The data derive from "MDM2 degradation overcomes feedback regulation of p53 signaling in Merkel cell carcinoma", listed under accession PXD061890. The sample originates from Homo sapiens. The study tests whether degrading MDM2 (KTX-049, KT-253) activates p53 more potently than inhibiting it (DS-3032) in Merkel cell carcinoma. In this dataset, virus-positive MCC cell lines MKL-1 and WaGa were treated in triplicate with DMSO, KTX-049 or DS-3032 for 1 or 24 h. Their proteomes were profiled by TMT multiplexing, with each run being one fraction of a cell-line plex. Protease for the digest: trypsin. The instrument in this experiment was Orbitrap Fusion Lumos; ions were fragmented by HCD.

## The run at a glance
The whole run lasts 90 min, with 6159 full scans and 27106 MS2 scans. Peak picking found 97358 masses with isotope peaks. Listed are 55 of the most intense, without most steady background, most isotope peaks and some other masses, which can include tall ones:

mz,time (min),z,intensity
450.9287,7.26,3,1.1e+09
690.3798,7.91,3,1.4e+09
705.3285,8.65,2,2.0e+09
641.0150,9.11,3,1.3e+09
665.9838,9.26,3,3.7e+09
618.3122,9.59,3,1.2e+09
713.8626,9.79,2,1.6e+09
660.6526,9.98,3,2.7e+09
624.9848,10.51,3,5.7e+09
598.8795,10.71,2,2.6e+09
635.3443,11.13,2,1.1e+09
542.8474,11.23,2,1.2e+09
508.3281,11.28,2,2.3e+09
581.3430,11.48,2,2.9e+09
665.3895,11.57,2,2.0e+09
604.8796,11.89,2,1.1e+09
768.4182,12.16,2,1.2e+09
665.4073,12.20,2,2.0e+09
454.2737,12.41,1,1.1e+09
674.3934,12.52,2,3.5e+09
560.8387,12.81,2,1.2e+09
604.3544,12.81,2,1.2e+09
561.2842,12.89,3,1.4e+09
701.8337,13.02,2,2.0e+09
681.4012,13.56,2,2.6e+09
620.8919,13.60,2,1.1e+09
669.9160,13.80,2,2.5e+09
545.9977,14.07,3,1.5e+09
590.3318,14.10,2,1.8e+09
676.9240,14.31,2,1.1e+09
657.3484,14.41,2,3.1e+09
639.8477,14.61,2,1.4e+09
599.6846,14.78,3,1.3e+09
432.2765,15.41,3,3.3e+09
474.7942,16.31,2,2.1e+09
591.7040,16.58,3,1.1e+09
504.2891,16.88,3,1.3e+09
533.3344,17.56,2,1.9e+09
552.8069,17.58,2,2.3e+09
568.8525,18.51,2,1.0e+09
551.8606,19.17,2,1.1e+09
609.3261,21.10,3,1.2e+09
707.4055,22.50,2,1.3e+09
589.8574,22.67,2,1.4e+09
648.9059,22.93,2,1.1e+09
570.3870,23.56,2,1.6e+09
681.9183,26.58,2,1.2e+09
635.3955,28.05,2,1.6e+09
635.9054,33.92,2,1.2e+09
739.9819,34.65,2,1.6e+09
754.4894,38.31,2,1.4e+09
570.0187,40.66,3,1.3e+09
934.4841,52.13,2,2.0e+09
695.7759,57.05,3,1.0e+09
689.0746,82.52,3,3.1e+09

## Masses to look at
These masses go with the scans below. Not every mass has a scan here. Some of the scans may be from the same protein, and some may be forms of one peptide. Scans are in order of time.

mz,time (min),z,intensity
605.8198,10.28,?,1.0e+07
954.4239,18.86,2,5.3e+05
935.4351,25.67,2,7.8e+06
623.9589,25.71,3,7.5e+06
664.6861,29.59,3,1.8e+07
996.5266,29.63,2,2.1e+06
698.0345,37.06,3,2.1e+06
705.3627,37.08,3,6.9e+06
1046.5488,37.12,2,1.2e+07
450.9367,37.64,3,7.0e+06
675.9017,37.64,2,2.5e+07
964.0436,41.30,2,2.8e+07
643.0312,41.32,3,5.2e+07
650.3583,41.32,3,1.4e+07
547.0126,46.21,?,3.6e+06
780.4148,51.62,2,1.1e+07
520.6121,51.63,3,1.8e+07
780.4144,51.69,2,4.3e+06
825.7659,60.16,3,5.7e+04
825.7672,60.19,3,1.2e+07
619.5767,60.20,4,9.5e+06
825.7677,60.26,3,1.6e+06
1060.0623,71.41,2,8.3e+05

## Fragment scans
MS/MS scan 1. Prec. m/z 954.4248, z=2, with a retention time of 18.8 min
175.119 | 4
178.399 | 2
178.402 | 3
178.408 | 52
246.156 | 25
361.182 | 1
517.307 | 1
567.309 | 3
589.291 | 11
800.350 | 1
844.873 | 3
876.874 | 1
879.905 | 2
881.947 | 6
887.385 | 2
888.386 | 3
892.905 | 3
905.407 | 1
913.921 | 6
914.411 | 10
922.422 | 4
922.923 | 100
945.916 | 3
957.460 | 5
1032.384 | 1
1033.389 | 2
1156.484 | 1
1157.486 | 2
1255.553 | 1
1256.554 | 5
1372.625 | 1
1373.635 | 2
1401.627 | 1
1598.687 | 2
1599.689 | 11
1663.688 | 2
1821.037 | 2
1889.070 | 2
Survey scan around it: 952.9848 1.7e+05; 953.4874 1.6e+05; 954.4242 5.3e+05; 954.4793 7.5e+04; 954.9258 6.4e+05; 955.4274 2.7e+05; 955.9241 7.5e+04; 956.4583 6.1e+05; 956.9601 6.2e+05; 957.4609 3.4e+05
Proposed peptides:
1) [+304.2071]-FDVPGDENAEM[+15.9949]DAR with a sodium ion in place of a proton (+21.982 Da) (unlocalised) (low, 40%)
Source protein: Ras GTPase-activating-like protein IQGAP1 (IQGAP1, P46940), if the peptide is right
Peak labels: 246.156 is y2+; 589.291 is b2+; 957.460 is b6+; 922.422 is precursor-CH4SO++; 175.119 is y1+; 945.916 is precursor-NH3++; 1598.687 is b12-CH4SO+; 887.385 is y8-CH4SO+; 1157.486 is y11-CH4SO+ 13C; 1255.553 is y12-CH4SO+; 1156.484 is y11-CH4SO+; 361.182 is y3+

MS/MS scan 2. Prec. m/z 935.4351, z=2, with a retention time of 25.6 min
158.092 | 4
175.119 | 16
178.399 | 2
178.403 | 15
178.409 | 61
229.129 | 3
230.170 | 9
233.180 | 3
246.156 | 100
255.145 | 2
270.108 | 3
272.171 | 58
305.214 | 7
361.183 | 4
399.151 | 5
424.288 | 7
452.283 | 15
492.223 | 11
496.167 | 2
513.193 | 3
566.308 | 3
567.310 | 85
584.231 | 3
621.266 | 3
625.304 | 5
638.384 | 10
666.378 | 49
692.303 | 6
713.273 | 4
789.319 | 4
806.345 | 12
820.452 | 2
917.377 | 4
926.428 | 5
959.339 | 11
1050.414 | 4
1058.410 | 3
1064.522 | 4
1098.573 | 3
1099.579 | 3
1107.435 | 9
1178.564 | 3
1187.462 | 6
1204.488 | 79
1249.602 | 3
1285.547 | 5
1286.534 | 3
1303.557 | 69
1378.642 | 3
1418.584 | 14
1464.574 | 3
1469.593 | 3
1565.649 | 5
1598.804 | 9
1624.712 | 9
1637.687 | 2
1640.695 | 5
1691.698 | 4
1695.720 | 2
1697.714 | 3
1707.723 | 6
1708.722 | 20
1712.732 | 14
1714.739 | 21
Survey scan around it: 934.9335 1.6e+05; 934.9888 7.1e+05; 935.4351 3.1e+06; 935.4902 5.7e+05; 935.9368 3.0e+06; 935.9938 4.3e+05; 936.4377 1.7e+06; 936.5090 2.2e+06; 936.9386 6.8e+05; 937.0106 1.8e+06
Proposed peptides:
1) [+304.2071]-FDVPGDENAEMDAR (very high, 99%)
Source protein: Ras GTPase-activating-like protein IQGAP1 (IQGAP1, P46940)
Peak labels: 246.156 is y2+; 567.310 is b2+; 1204.488 is y11+; 1303.557 is y12+; 666.378 is b3+; 175.119 is y1+; 452.283 is b1+; 1418.584 is y13+; 806.345 is y7+; 492.223 is y4+; 638.384 is a3+; 1107.435 is y10+; 1624.712 is b12+; 424.288 is a1+; 305.214 is tag ion; 1187.462 is y11-NH3+; 692.303 is y6+; 926.428 is precursor-H2O++; 399.151 is internal PGDE; 1285.547 is y12-H2O+; 917.377 is y8-H2O+; 158.092 is y1-NH3+; 1050.414 is y9+; 1064.522 is b7+; 361.183 is y3+; 789.319 is y7-NH3+; 1378.642 is b10+; 1178.564 is b8+; 513.193 is internal PGDEN; 229.129 is y2-NH3+; 1286.534 is y12-NH3+; 584.231 is internal PGDENA; 1249.602 is b9+; 270.108 is internal PGD; 621.266 is y5+; 820.452 is b5+

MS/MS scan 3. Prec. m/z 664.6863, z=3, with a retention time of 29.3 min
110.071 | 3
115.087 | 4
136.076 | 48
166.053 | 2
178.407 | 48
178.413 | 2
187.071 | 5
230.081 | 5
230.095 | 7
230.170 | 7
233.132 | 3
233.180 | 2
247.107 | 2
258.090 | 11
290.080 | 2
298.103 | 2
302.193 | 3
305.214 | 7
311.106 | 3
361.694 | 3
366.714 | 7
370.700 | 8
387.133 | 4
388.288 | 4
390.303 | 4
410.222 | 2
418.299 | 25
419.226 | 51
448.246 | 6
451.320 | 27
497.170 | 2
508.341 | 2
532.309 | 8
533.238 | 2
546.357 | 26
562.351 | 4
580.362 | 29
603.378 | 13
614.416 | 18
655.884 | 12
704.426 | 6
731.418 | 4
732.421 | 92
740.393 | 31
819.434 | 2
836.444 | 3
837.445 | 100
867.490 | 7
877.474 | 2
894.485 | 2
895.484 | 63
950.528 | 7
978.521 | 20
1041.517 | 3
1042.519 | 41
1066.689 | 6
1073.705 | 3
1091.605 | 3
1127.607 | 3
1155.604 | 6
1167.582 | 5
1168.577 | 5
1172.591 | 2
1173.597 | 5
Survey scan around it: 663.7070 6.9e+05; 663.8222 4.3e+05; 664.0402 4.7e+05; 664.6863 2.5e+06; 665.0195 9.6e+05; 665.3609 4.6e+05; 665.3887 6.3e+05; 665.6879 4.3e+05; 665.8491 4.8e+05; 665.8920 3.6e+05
Proposed peptides:
1) [+304.2071]-IQGEYM[+15.9949]IPC[+57.0215]EK[+304.2071] (very high, 99%)
Source protein: Cathepsin D (CTSD, P07339)
Peak labels: 837.445 is y4+; 732.421 is b4+; 895.484 is b5+; 419.226 is y4++; 136.076 is immonium Y; 1042.519 is b6+; 740.393 is y3+; 580.362 is y2+; 451.320 is y1+; 546.357 is b2+; 418.299 is b1+; 978.521 is b6-CH4SO+; 603.378 is b3+; 258.090 is internal PC[+57.0215]; 370.700 is y3++; 305.214 is tag ion; 230.095 is internal PC[+57.0215]-CO; 867.490 is a5+; 950.528 is y5+; 1155.604 is b7+; 704.426 is a4+; 187.071 is internal GE; 562.351 is y2-H2O+; 390.303 is a1+; 387.133 is internal PC[+57.0215]E; 1091.605 is b7-CH4SO+; 311.106 is internal YM[+15.9949]; 1127.607 is a7+; 361.694 is y3-H2O++; 410.222 is y4-H2O++; 877.474 is b5-H2O+; 497.170 is internal GEYM[+15.9949]; 819.434 is y4-H2O+; 290.080 is internal C[+57.0215]E

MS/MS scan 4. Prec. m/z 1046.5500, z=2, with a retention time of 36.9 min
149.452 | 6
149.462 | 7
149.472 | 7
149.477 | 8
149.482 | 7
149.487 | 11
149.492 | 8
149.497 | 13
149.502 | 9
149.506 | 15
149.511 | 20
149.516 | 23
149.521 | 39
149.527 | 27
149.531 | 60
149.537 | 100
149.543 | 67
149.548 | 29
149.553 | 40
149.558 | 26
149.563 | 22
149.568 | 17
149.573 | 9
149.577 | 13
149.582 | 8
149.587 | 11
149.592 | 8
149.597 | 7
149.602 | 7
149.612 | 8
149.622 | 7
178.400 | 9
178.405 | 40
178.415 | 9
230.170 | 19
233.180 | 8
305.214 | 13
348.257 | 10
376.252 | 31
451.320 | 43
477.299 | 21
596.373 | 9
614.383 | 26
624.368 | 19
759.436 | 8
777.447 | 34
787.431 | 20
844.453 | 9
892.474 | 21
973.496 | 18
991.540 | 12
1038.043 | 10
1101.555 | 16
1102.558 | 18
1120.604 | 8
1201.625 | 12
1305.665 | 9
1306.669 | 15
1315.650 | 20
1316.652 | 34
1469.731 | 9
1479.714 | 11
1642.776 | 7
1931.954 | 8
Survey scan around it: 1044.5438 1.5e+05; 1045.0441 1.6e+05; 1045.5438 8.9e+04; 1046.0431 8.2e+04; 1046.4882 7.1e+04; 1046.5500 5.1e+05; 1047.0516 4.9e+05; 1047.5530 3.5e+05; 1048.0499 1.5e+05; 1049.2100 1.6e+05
Proposed peptides:
1) [+304.2071]-ATFYGEQVDYYK[+304.2071] (very high, 99%)
Source protein: Ras GTPase-activating-like protein IQGAP1 (IQGAP1, P46940)
Peak labels: 451.320 is y1+; 777.447 is y3+; 376.252 is b1+; 614.383 is y2+; 477.299 is b2+; 892.474 is y4+; 787.431 is b4+; 1315.650 is b9+; 624.368 is b3+; 1102.558 is b7+ 13C; 973.496 is b6+; 1101.555 is b7+; 305.214 is tag ion; 991.540 is y5+; 348.257 is a1+; 1038.043 is precursor-NH3++; 844.453 is b5+; 596.373 is a3+; 1305.665 is y8+; 759.436 is y3-H2O+

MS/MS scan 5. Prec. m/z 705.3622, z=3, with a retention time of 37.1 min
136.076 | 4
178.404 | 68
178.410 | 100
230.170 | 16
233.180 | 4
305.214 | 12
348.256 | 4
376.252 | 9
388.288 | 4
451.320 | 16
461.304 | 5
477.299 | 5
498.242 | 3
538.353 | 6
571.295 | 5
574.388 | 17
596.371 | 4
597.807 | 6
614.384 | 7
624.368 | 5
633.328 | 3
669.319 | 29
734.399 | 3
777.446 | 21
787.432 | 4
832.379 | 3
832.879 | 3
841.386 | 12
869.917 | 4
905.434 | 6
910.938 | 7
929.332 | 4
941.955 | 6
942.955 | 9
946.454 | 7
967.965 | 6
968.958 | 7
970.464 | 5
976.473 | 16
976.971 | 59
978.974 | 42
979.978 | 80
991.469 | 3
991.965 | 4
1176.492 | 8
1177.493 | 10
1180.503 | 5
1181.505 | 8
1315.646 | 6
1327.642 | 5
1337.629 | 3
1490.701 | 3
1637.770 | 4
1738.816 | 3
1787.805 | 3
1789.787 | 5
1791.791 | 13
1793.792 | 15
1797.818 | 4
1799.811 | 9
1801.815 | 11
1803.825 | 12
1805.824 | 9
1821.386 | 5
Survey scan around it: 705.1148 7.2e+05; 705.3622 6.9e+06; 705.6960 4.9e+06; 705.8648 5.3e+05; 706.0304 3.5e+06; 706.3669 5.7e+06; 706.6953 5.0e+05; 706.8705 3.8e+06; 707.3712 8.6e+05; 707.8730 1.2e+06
Proposed peptides:
1) [+304.2071]-ATFYGEQVDYYK[+304.2071], carrying a sodium ion in place of a proton (+21.982 Da) at an undetermined site (low, 40%)
Source protein: Ras GTPase-activating-like protein IQGAP1 (IQGAP1, P46940), if the peptide is right
Peak labels: 777.446 is y3+; 451.320 is y1+; 305.214 is tag ion; 376.252 is b1+; 614.384 is y2+; 1327.642 is y8+; 624.368 is b3+; 477.299 is b2+; 787.432 is b4+; 869.917 is y11++; 348.256 is a1+; 136.076 is immonium Y; 596.371 is a3+; 1637.770 is y10+; 1490.701 is y9+; 1337.629 is b9+; 1738.816 is y11+

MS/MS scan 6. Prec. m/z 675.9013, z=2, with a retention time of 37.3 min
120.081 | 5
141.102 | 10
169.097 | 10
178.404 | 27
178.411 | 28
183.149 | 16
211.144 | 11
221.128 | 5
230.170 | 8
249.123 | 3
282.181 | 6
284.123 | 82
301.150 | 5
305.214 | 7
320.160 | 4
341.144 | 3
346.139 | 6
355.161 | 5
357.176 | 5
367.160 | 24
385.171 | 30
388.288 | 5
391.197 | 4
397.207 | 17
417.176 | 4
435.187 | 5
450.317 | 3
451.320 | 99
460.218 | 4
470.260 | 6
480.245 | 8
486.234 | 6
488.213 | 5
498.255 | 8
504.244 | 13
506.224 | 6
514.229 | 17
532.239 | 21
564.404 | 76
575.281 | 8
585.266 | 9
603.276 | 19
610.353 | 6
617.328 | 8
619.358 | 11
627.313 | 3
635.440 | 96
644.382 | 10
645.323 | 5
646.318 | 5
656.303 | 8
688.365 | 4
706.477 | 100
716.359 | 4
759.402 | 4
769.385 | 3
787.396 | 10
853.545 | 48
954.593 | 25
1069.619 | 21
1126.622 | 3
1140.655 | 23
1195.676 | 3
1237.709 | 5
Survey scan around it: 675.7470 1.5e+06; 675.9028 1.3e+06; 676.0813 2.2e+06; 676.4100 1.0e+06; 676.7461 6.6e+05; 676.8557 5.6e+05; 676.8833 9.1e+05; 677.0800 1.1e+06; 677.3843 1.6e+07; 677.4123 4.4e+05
Proposed peptides:
1) IPADTFAALK[+304.2071] (very high, 99%)
Source protein: Ras GTPase-activating-like protein IQGAP1 (IQGAP1, P46940)
Peak labels: 706.477 is y4+; 451.320 is y1+; 635.440 is y3+; 284.123 is internal PAD; 564.404 is y2+; 853.545 is y5+; 385.171 is internal PADT; 954.593 is y6+; 1140.655 is y8+; 1069.619 is y7+; 532.239 is internal PADTF; 603.276 is internal PADTFA; 397.207 is b4+; 183.149 is a2+; 619.358 is y9++; 211.144 is b2+; 169.097 is internal PA; 141.102 is internal PA-CO; 787.396 is b8+; 480.245 is b5-H2O+; 617.328 is a6+; 498.255 is b5+; 305.214 is tag ion; 282.181 is b3+; 470.260 is a5+; 610.353 is y9-H2O++; 435.187 is internal ADTF; 221.128 is internal TF-CO; 1237.709 is y9+; 120.081 is immonium F; 645.323 is b6+; 716.359 is b7+; 320.160 is internal TFA; 759.402 is a8+; 688.365 is a7+; 391.197 is internal TFAA; 249.123 is internal TF; 769.385 is b8-H2O+; 627.313 is b6-H2O+

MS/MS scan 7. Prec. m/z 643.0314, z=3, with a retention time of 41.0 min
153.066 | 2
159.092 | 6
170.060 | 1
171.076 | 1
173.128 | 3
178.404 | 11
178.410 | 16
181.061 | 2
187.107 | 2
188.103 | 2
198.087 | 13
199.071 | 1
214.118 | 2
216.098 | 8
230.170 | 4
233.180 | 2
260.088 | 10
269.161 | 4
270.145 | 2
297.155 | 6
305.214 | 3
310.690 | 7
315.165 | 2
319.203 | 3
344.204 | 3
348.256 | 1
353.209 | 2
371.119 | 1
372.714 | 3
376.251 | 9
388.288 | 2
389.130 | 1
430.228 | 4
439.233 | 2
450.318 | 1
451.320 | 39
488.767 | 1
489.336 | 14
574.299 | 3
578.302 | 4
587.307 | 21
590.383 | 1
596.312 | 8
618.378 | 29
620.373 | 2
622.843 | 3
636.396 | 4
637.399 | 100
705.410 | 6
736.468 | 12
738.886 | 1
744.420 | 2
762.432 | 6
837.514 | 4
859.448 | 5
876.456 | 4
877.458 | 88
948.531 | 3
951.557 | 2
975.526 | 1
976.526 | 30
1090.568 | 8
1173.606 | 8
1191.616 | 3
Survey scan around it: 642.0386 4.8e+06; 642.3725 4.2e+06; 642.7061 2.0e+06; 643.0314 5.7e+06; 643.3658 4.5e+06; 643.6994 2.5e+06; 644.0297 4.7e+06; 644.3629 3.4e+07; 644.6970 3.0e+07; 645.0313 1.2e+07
Proposed peptides:
1) [+304.2071]-ALESGDVNTVWK[+304.2071] (very high, 99%)
Source protein: Ras GTPase-activating-like protein IQGAP1 (IQGAP1, P46940)
Peak labels: 637.399 is y2+; 877.458 is b6+; 451.320 is y1+; 976.526 is b7+; 618.378 is b3+; 489.336 is b2+; 198.087 is internal NT-H2O; 736.468 is y3+; 260.088 is internal SGD; 376.251 is b1+; 1173.606 is b9-H2O+; 216.098 is internal NT; 1090.568 is b8+; 310.690 is y2-NH3++; 705.410 is b4+; 159.092 is immonium W; 762.432 is b5+; 297.155 is internal VNT-H2O; 859.448 is b6-H2O+; 837.514 is y4+; 305.214 is tag ion; 948.531 is a7+; 1191.616 is b9+; 319.203 is y2++; 620.373 is y2-NH3+; 214.118 is internal VN; 951.557 is y5+; 188.103 is internal NT-CO; 744.420 is b5-H2O+; 315.165 is internal VNT; 590.383 is a3+; 348.256 is a1+; 389.130 is internal ESGD

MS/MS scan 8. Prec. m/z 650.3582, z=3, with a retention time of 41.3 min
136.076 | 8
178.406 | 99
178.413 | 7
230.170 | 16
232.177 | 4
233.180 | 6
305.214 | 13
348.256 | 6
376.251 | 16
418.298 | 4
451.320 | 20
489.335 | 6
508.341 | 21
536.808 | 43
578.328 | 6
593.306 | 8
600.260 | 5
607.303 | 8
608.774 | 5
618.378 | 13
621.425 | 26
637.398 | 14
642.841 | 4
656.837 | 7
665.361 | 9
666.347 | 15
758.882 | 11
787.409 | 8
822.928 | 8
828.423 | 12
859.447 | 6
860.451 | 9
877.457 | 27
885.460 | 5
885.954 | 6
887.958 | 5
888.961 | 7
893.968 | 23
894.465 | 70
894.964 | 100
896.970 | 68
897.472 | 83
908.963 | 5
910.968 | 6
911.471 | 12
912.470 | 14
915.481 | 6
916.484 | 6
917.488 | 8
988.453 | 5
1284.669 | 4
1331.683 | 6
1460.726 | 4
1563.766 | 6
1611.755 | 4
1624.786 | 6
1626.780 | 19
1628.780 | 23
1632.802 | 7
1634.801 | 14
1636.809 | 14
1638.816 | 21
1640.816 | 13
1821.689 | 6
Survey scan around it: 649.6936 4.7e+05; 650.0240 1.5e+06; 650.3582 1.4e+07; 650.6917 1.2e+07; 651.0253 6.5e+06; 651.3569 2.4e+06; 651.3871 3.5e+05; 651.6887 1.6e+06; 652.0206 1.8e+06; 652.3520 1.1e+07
Proposed peptides: none found

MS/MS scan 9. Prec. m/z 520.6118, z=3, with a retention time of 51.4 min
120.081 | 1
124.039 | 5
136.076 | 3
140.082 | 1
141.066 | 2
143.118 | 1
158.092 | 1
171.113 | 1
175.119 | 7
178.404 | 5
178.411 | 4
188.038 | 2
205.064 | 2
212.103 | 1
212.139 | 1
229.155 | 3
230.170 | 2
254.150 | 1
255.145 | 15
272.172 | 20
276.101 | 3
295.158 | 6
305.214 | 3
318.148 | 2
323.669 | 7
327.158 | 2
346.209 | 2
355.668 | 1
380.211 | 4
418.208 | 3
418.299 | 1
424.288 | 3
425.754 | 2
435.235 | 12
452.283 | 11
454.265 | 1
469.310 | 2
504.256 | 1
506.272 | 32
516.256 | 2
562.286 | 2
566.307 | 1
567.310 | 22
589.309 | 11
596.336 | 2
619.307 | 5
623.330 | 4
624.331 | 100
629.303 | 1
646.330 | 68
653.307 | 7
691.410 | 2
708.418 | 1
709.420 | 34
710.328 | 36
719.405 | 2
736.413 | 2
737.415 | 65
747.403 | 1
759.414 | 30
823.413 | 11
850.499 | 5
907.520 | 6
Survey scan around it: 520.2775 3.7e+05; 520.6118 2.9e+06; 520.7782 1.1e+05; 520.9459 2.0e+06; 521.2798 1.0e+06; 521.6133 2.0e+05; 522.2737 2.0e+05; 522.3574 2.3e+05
Proposed peptides:
1) [+304.2071]-FDGILGM[+15.9949]AYPR (very high, 99%)
Source protein: Cathepsin D (CTSD, P07339)
Peak labels: 624.331 is b3+; 646.330 is y6-CH4SO+; 737.415 is b4+; 710.328 is y6+; 709.420 is a4+; 506.272 is y4+; 759.414 is y7-CH4SO+; 567.310 is b2+; 272.172 is y2+; 255.145 is y2-NH3+; 435.235 is y3+; 589.309 is y5-CH4SO+; 823.413 is y7+; 452.283 is b1+; 653.307 is y5+; 175.119 is y1+; 323.669 is y6-CH4SO++; 295.158 is y5-CH4SO++; 907.520 is b6+; 850.499 is b5+; 136.076 is immonium Y; 418.208 is y3-NH3+; 424.288 is a1+; 305.214 is tag ion; 276.101 is internal GM[+15.9949]A; 719.405 is b4-H2O+; 327.158 is y5++; 596.336 is a3+; 205.064 is internal GM[+15.9949]; 318.148 is internal LGM[+15.9949]; 143.118 is internal GI-CO; 158.092 is y1-NH3+; 120.081 is immonium F; 171.113 is internal GI; 355.668 is y6++

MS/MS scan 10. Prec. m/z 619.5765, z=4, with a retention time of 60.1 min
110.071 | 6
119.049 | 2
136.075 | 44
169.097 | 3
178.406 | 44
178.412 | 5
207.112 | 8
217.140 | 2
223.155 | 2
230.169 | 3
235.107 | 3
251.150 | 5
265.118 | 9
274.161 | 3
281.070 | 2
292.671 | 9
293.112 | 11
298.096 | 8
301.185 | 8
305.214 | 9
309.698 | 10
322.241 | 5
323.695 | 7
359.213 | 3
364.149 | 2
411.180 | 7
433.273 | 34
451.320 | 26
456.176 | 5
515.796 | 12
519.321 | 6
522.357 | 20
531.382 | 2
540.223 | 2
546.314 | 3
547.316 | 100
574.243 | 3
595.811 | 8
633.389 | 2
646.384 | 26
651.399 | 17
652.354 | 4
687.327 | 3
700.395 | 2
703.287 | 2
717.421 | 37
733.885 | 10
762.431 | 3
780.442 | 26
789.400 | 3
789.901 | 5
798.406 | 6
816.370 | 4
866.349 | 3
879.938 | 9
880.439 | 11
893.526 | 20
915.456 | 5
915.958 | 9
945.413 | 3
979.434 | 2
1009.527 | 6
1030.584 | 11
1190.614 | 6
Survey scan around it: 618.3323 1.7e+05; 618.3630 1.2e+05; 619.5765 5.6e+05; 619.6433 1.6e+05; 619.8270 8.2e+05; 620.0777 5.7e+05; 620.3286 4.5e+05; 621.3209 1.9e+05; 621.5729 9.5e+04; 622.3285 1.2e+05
Proposed peptides:
1) [+304.2071]-QNVAYEYLC[+57.0215]HLEEAK[+304.2071] (very high, 99%)
Source protein: Ras GTPase-activating-like protein IQGAP1 (IQGAP1, P46940)
Peak labels: 547.316 is b2+; 136.075 is immonium Y; 717.421 is b4+; 433.273 is b1+; 780.442 is y4+; 451.320 is y1+; 646.384 is b3+; 893.526 is y5+; 522.357 is y2+; 651.399 is y3+; 515.796 is y6++; 880.439 is y11++ 13C; 293.112 is internal YE; 1030.584 is y6+; 733.885 is y9++; 265.118 is internal YE-CO; 879.938 is y11++; 305.214 is tag ion; 915.958 is y12++ 13C; 595.811 is y7++; 298.096 is internal C[+57.0215]H; 207.112 is internal AY-CO; 411.180 is internal LC[+57.0215]H; 798.406 is y10++; 519.321 is a2+; 110.071 is immonium H; 1009.527 is b6+; 1190.614 is y7+; 456.176 is internal YEY; 251.150 is internal HL; 915.456 is y12++; 789.901 is y10-H2O++ 13C; 652.354 is y8++; 762.431 is y4-H2O+; 574.243 is internal YLC[+57.0215]H; 789.400 is y10-H2O++; 235.107 is internal AY; 540.223 is internal C[+57.0215]HLE; 364.149 is internal AYE; 633.389 is y3-H2O+; 223.155 is internal HL-CO; 700.395 is b4-NH3+

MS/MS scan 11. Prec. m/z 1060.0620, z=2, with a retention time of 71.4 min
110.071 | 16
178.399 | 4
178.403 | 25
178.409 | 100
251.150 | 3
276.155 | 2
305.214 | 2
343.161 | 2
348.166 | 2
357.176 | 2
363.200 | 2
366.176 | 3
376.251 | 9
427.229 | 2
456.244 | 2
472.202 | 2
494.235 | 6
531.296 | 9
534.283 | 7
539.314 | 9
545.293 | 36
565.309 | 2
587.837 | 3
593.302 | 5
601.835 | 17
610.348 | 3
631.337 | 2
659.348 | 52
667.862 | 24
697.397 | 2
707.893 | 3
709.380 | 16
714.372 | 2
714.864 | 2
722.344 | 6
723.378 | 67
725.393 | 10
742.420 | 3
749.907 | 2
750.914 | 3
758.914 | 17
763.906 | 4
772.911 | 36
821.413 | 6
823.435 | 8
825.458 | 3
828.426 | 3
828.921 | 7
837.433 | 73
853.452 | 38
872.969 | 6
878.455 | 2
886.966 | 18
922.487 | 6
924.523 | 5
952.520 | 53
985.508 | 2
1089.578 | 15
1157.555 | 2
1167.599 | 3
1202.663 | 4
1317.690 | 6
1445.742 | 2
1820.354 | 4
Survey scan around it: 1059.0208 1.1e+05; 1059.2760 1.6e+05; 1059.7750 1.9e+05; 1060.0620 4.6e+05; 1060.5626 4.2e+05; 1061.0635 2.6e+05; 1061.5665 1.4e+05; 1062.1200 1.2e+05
Proposed peptides:
1) [+304.2071]-AYWQVHLDQVEVASGL (very high, 99%)
Source protein: Cathepsin D (CTSD, P07339)
Peak labels: 837.433 is b11++; 723.378 is b9++; 952.520 is b5+; 659.348 is b8++; 853.452 is b4+; 772.911 is b10++; 886.966 is b12++; 110.071 is immonium H; 1089.578 is b6+; 725.393 is b3+; 376.251 is b1+; 539.314 is b2+; 828.921 is b11-NH3++; 1317.690 is b8+; 922.487 is b13++; 494.235 is internal HLDQ; 924.523 is a5+; 1202.663 is b7+; 763.906 is b10-H2O++; 366.176 is internal HLD; 1167.599 is y11+; 825.458 is a4+; 828.426 is b11-H2O++; 251.150 is internal HL; 472.202 is internal DQVE; 985.508 is b15-H2O++; 357.176 is internal LDQ; 714.372 is b9-H2O++; 276.155 is y3+; 697.397 is a3+; 1445.742 is b9+; 878.455 is b12-NH3++; 343.161 is internal DQV; 714.864 is b9-NH3++; 305.214 is tag ion; 456.244 is internal LDQV

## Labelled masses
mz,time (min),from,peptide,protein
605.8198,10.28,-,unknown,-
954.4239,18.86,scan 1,[+304.2071]-FDVPGDENAEM[+15.9949]DAR with a sodium ion in place of a proton (+21.982 Da) (unlocalised) (only a guess),"IQGAP1, if the peptide is right"
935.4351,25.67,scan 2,[+304.2071]-FDVPGDENAEMDAR,IQGAP1
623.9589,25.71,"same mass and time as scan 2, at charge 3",[+304.2071]-FDVPGDENAEMDAR,IQGAP1
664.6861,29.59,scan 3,[+304.2071]-IQGEYM[+15.9949]IPC[+57.0215]EK[+304.2071],CTSD
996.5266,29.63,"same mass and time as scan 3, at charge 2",[+304.2071]-IQGEYM[+15.9949]IPC[+57.0215]EK[+304.2071],CTSD
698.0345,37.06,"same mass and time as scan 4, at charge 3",[+304.2071]-ATFYGEQVDYYK[+304.2071],IQGAP1
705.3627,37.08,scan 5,"[+304.2071]-ATFYGEQVDYYK[+304.2071], carrying a sodium ion in place of a proton (+21.982 Da) at an undetermined site (only a guess)","IQGAP1, if the peptide is right"
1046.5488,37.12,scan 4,[+304.2071]-ATFYGEQVDYYK[+304.2071],IQGAP1
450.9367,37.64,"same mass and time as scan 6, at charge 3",IPADTFAALK[+304.2071],IQGAP1
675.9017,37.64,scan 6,IPADTFAALK[+304.2071],IQGAP1
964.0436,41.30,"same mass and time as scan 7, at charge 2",[+304.2071]-ALESGDVNTVWK[+304.2071],IQGAP1
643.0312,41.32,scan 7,[+304.2071]-ALESGDVNTVWK[+304.2071],IQGAP1
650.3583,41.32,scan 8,unknown,-
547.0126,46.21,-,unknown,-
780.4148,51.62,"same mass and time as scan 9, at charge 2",[+304.2071]-FDGILGM[+15.9949]AYPR,CTSD
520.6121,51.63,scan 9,[+304.2071]-FDGILGM[+15.9949]AYPR,CTSD
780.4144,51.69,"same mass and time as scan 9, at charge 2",[+304.2071]-FDGILGM[+15.9949]AYPR,CTSD
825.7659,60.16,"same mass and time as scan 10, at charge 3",[+304.2071]-QNVAYEYLC[+57.0215]HLEEAK[+304.2071],IQGAP1
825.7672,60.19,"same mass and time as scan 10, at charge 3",[+304.2071]-QNVAYEYLC[+57.0215]HLEEAK[+304.2071],IQGAP1
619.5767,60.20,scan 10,[+304.2071]-QNVAYEYLC[+57.0215]HLEEAK[+304.2071],IQGAP1
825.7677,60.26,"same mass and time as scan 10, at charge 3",[+304.2071]-QNVAYEYLC[+57.0215]HLEEAK[+304.2071],IQGAP1
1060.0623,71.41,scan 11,[+304.2071]-AYWQVHLDQVEVASGL,CTSD

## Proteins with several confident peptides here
- Scans 2, 4, 6, 7 and 10: 5 peptides of Ras GTPase-activating-like protein IQGAP1 (IQGAP1, P46940). These scans cover residues 37-51, 232-241, 466-477, 1369-1382 and 1517-1528 of its 1657 residues. Scans 1 and 5 may belong here too.
- Scans 3, 9 and 11: 3 peptides of Cathepsin D (CTSD, P07339). These scans cover residues 195-205, 268-283 and 321-331 of its 412 residues.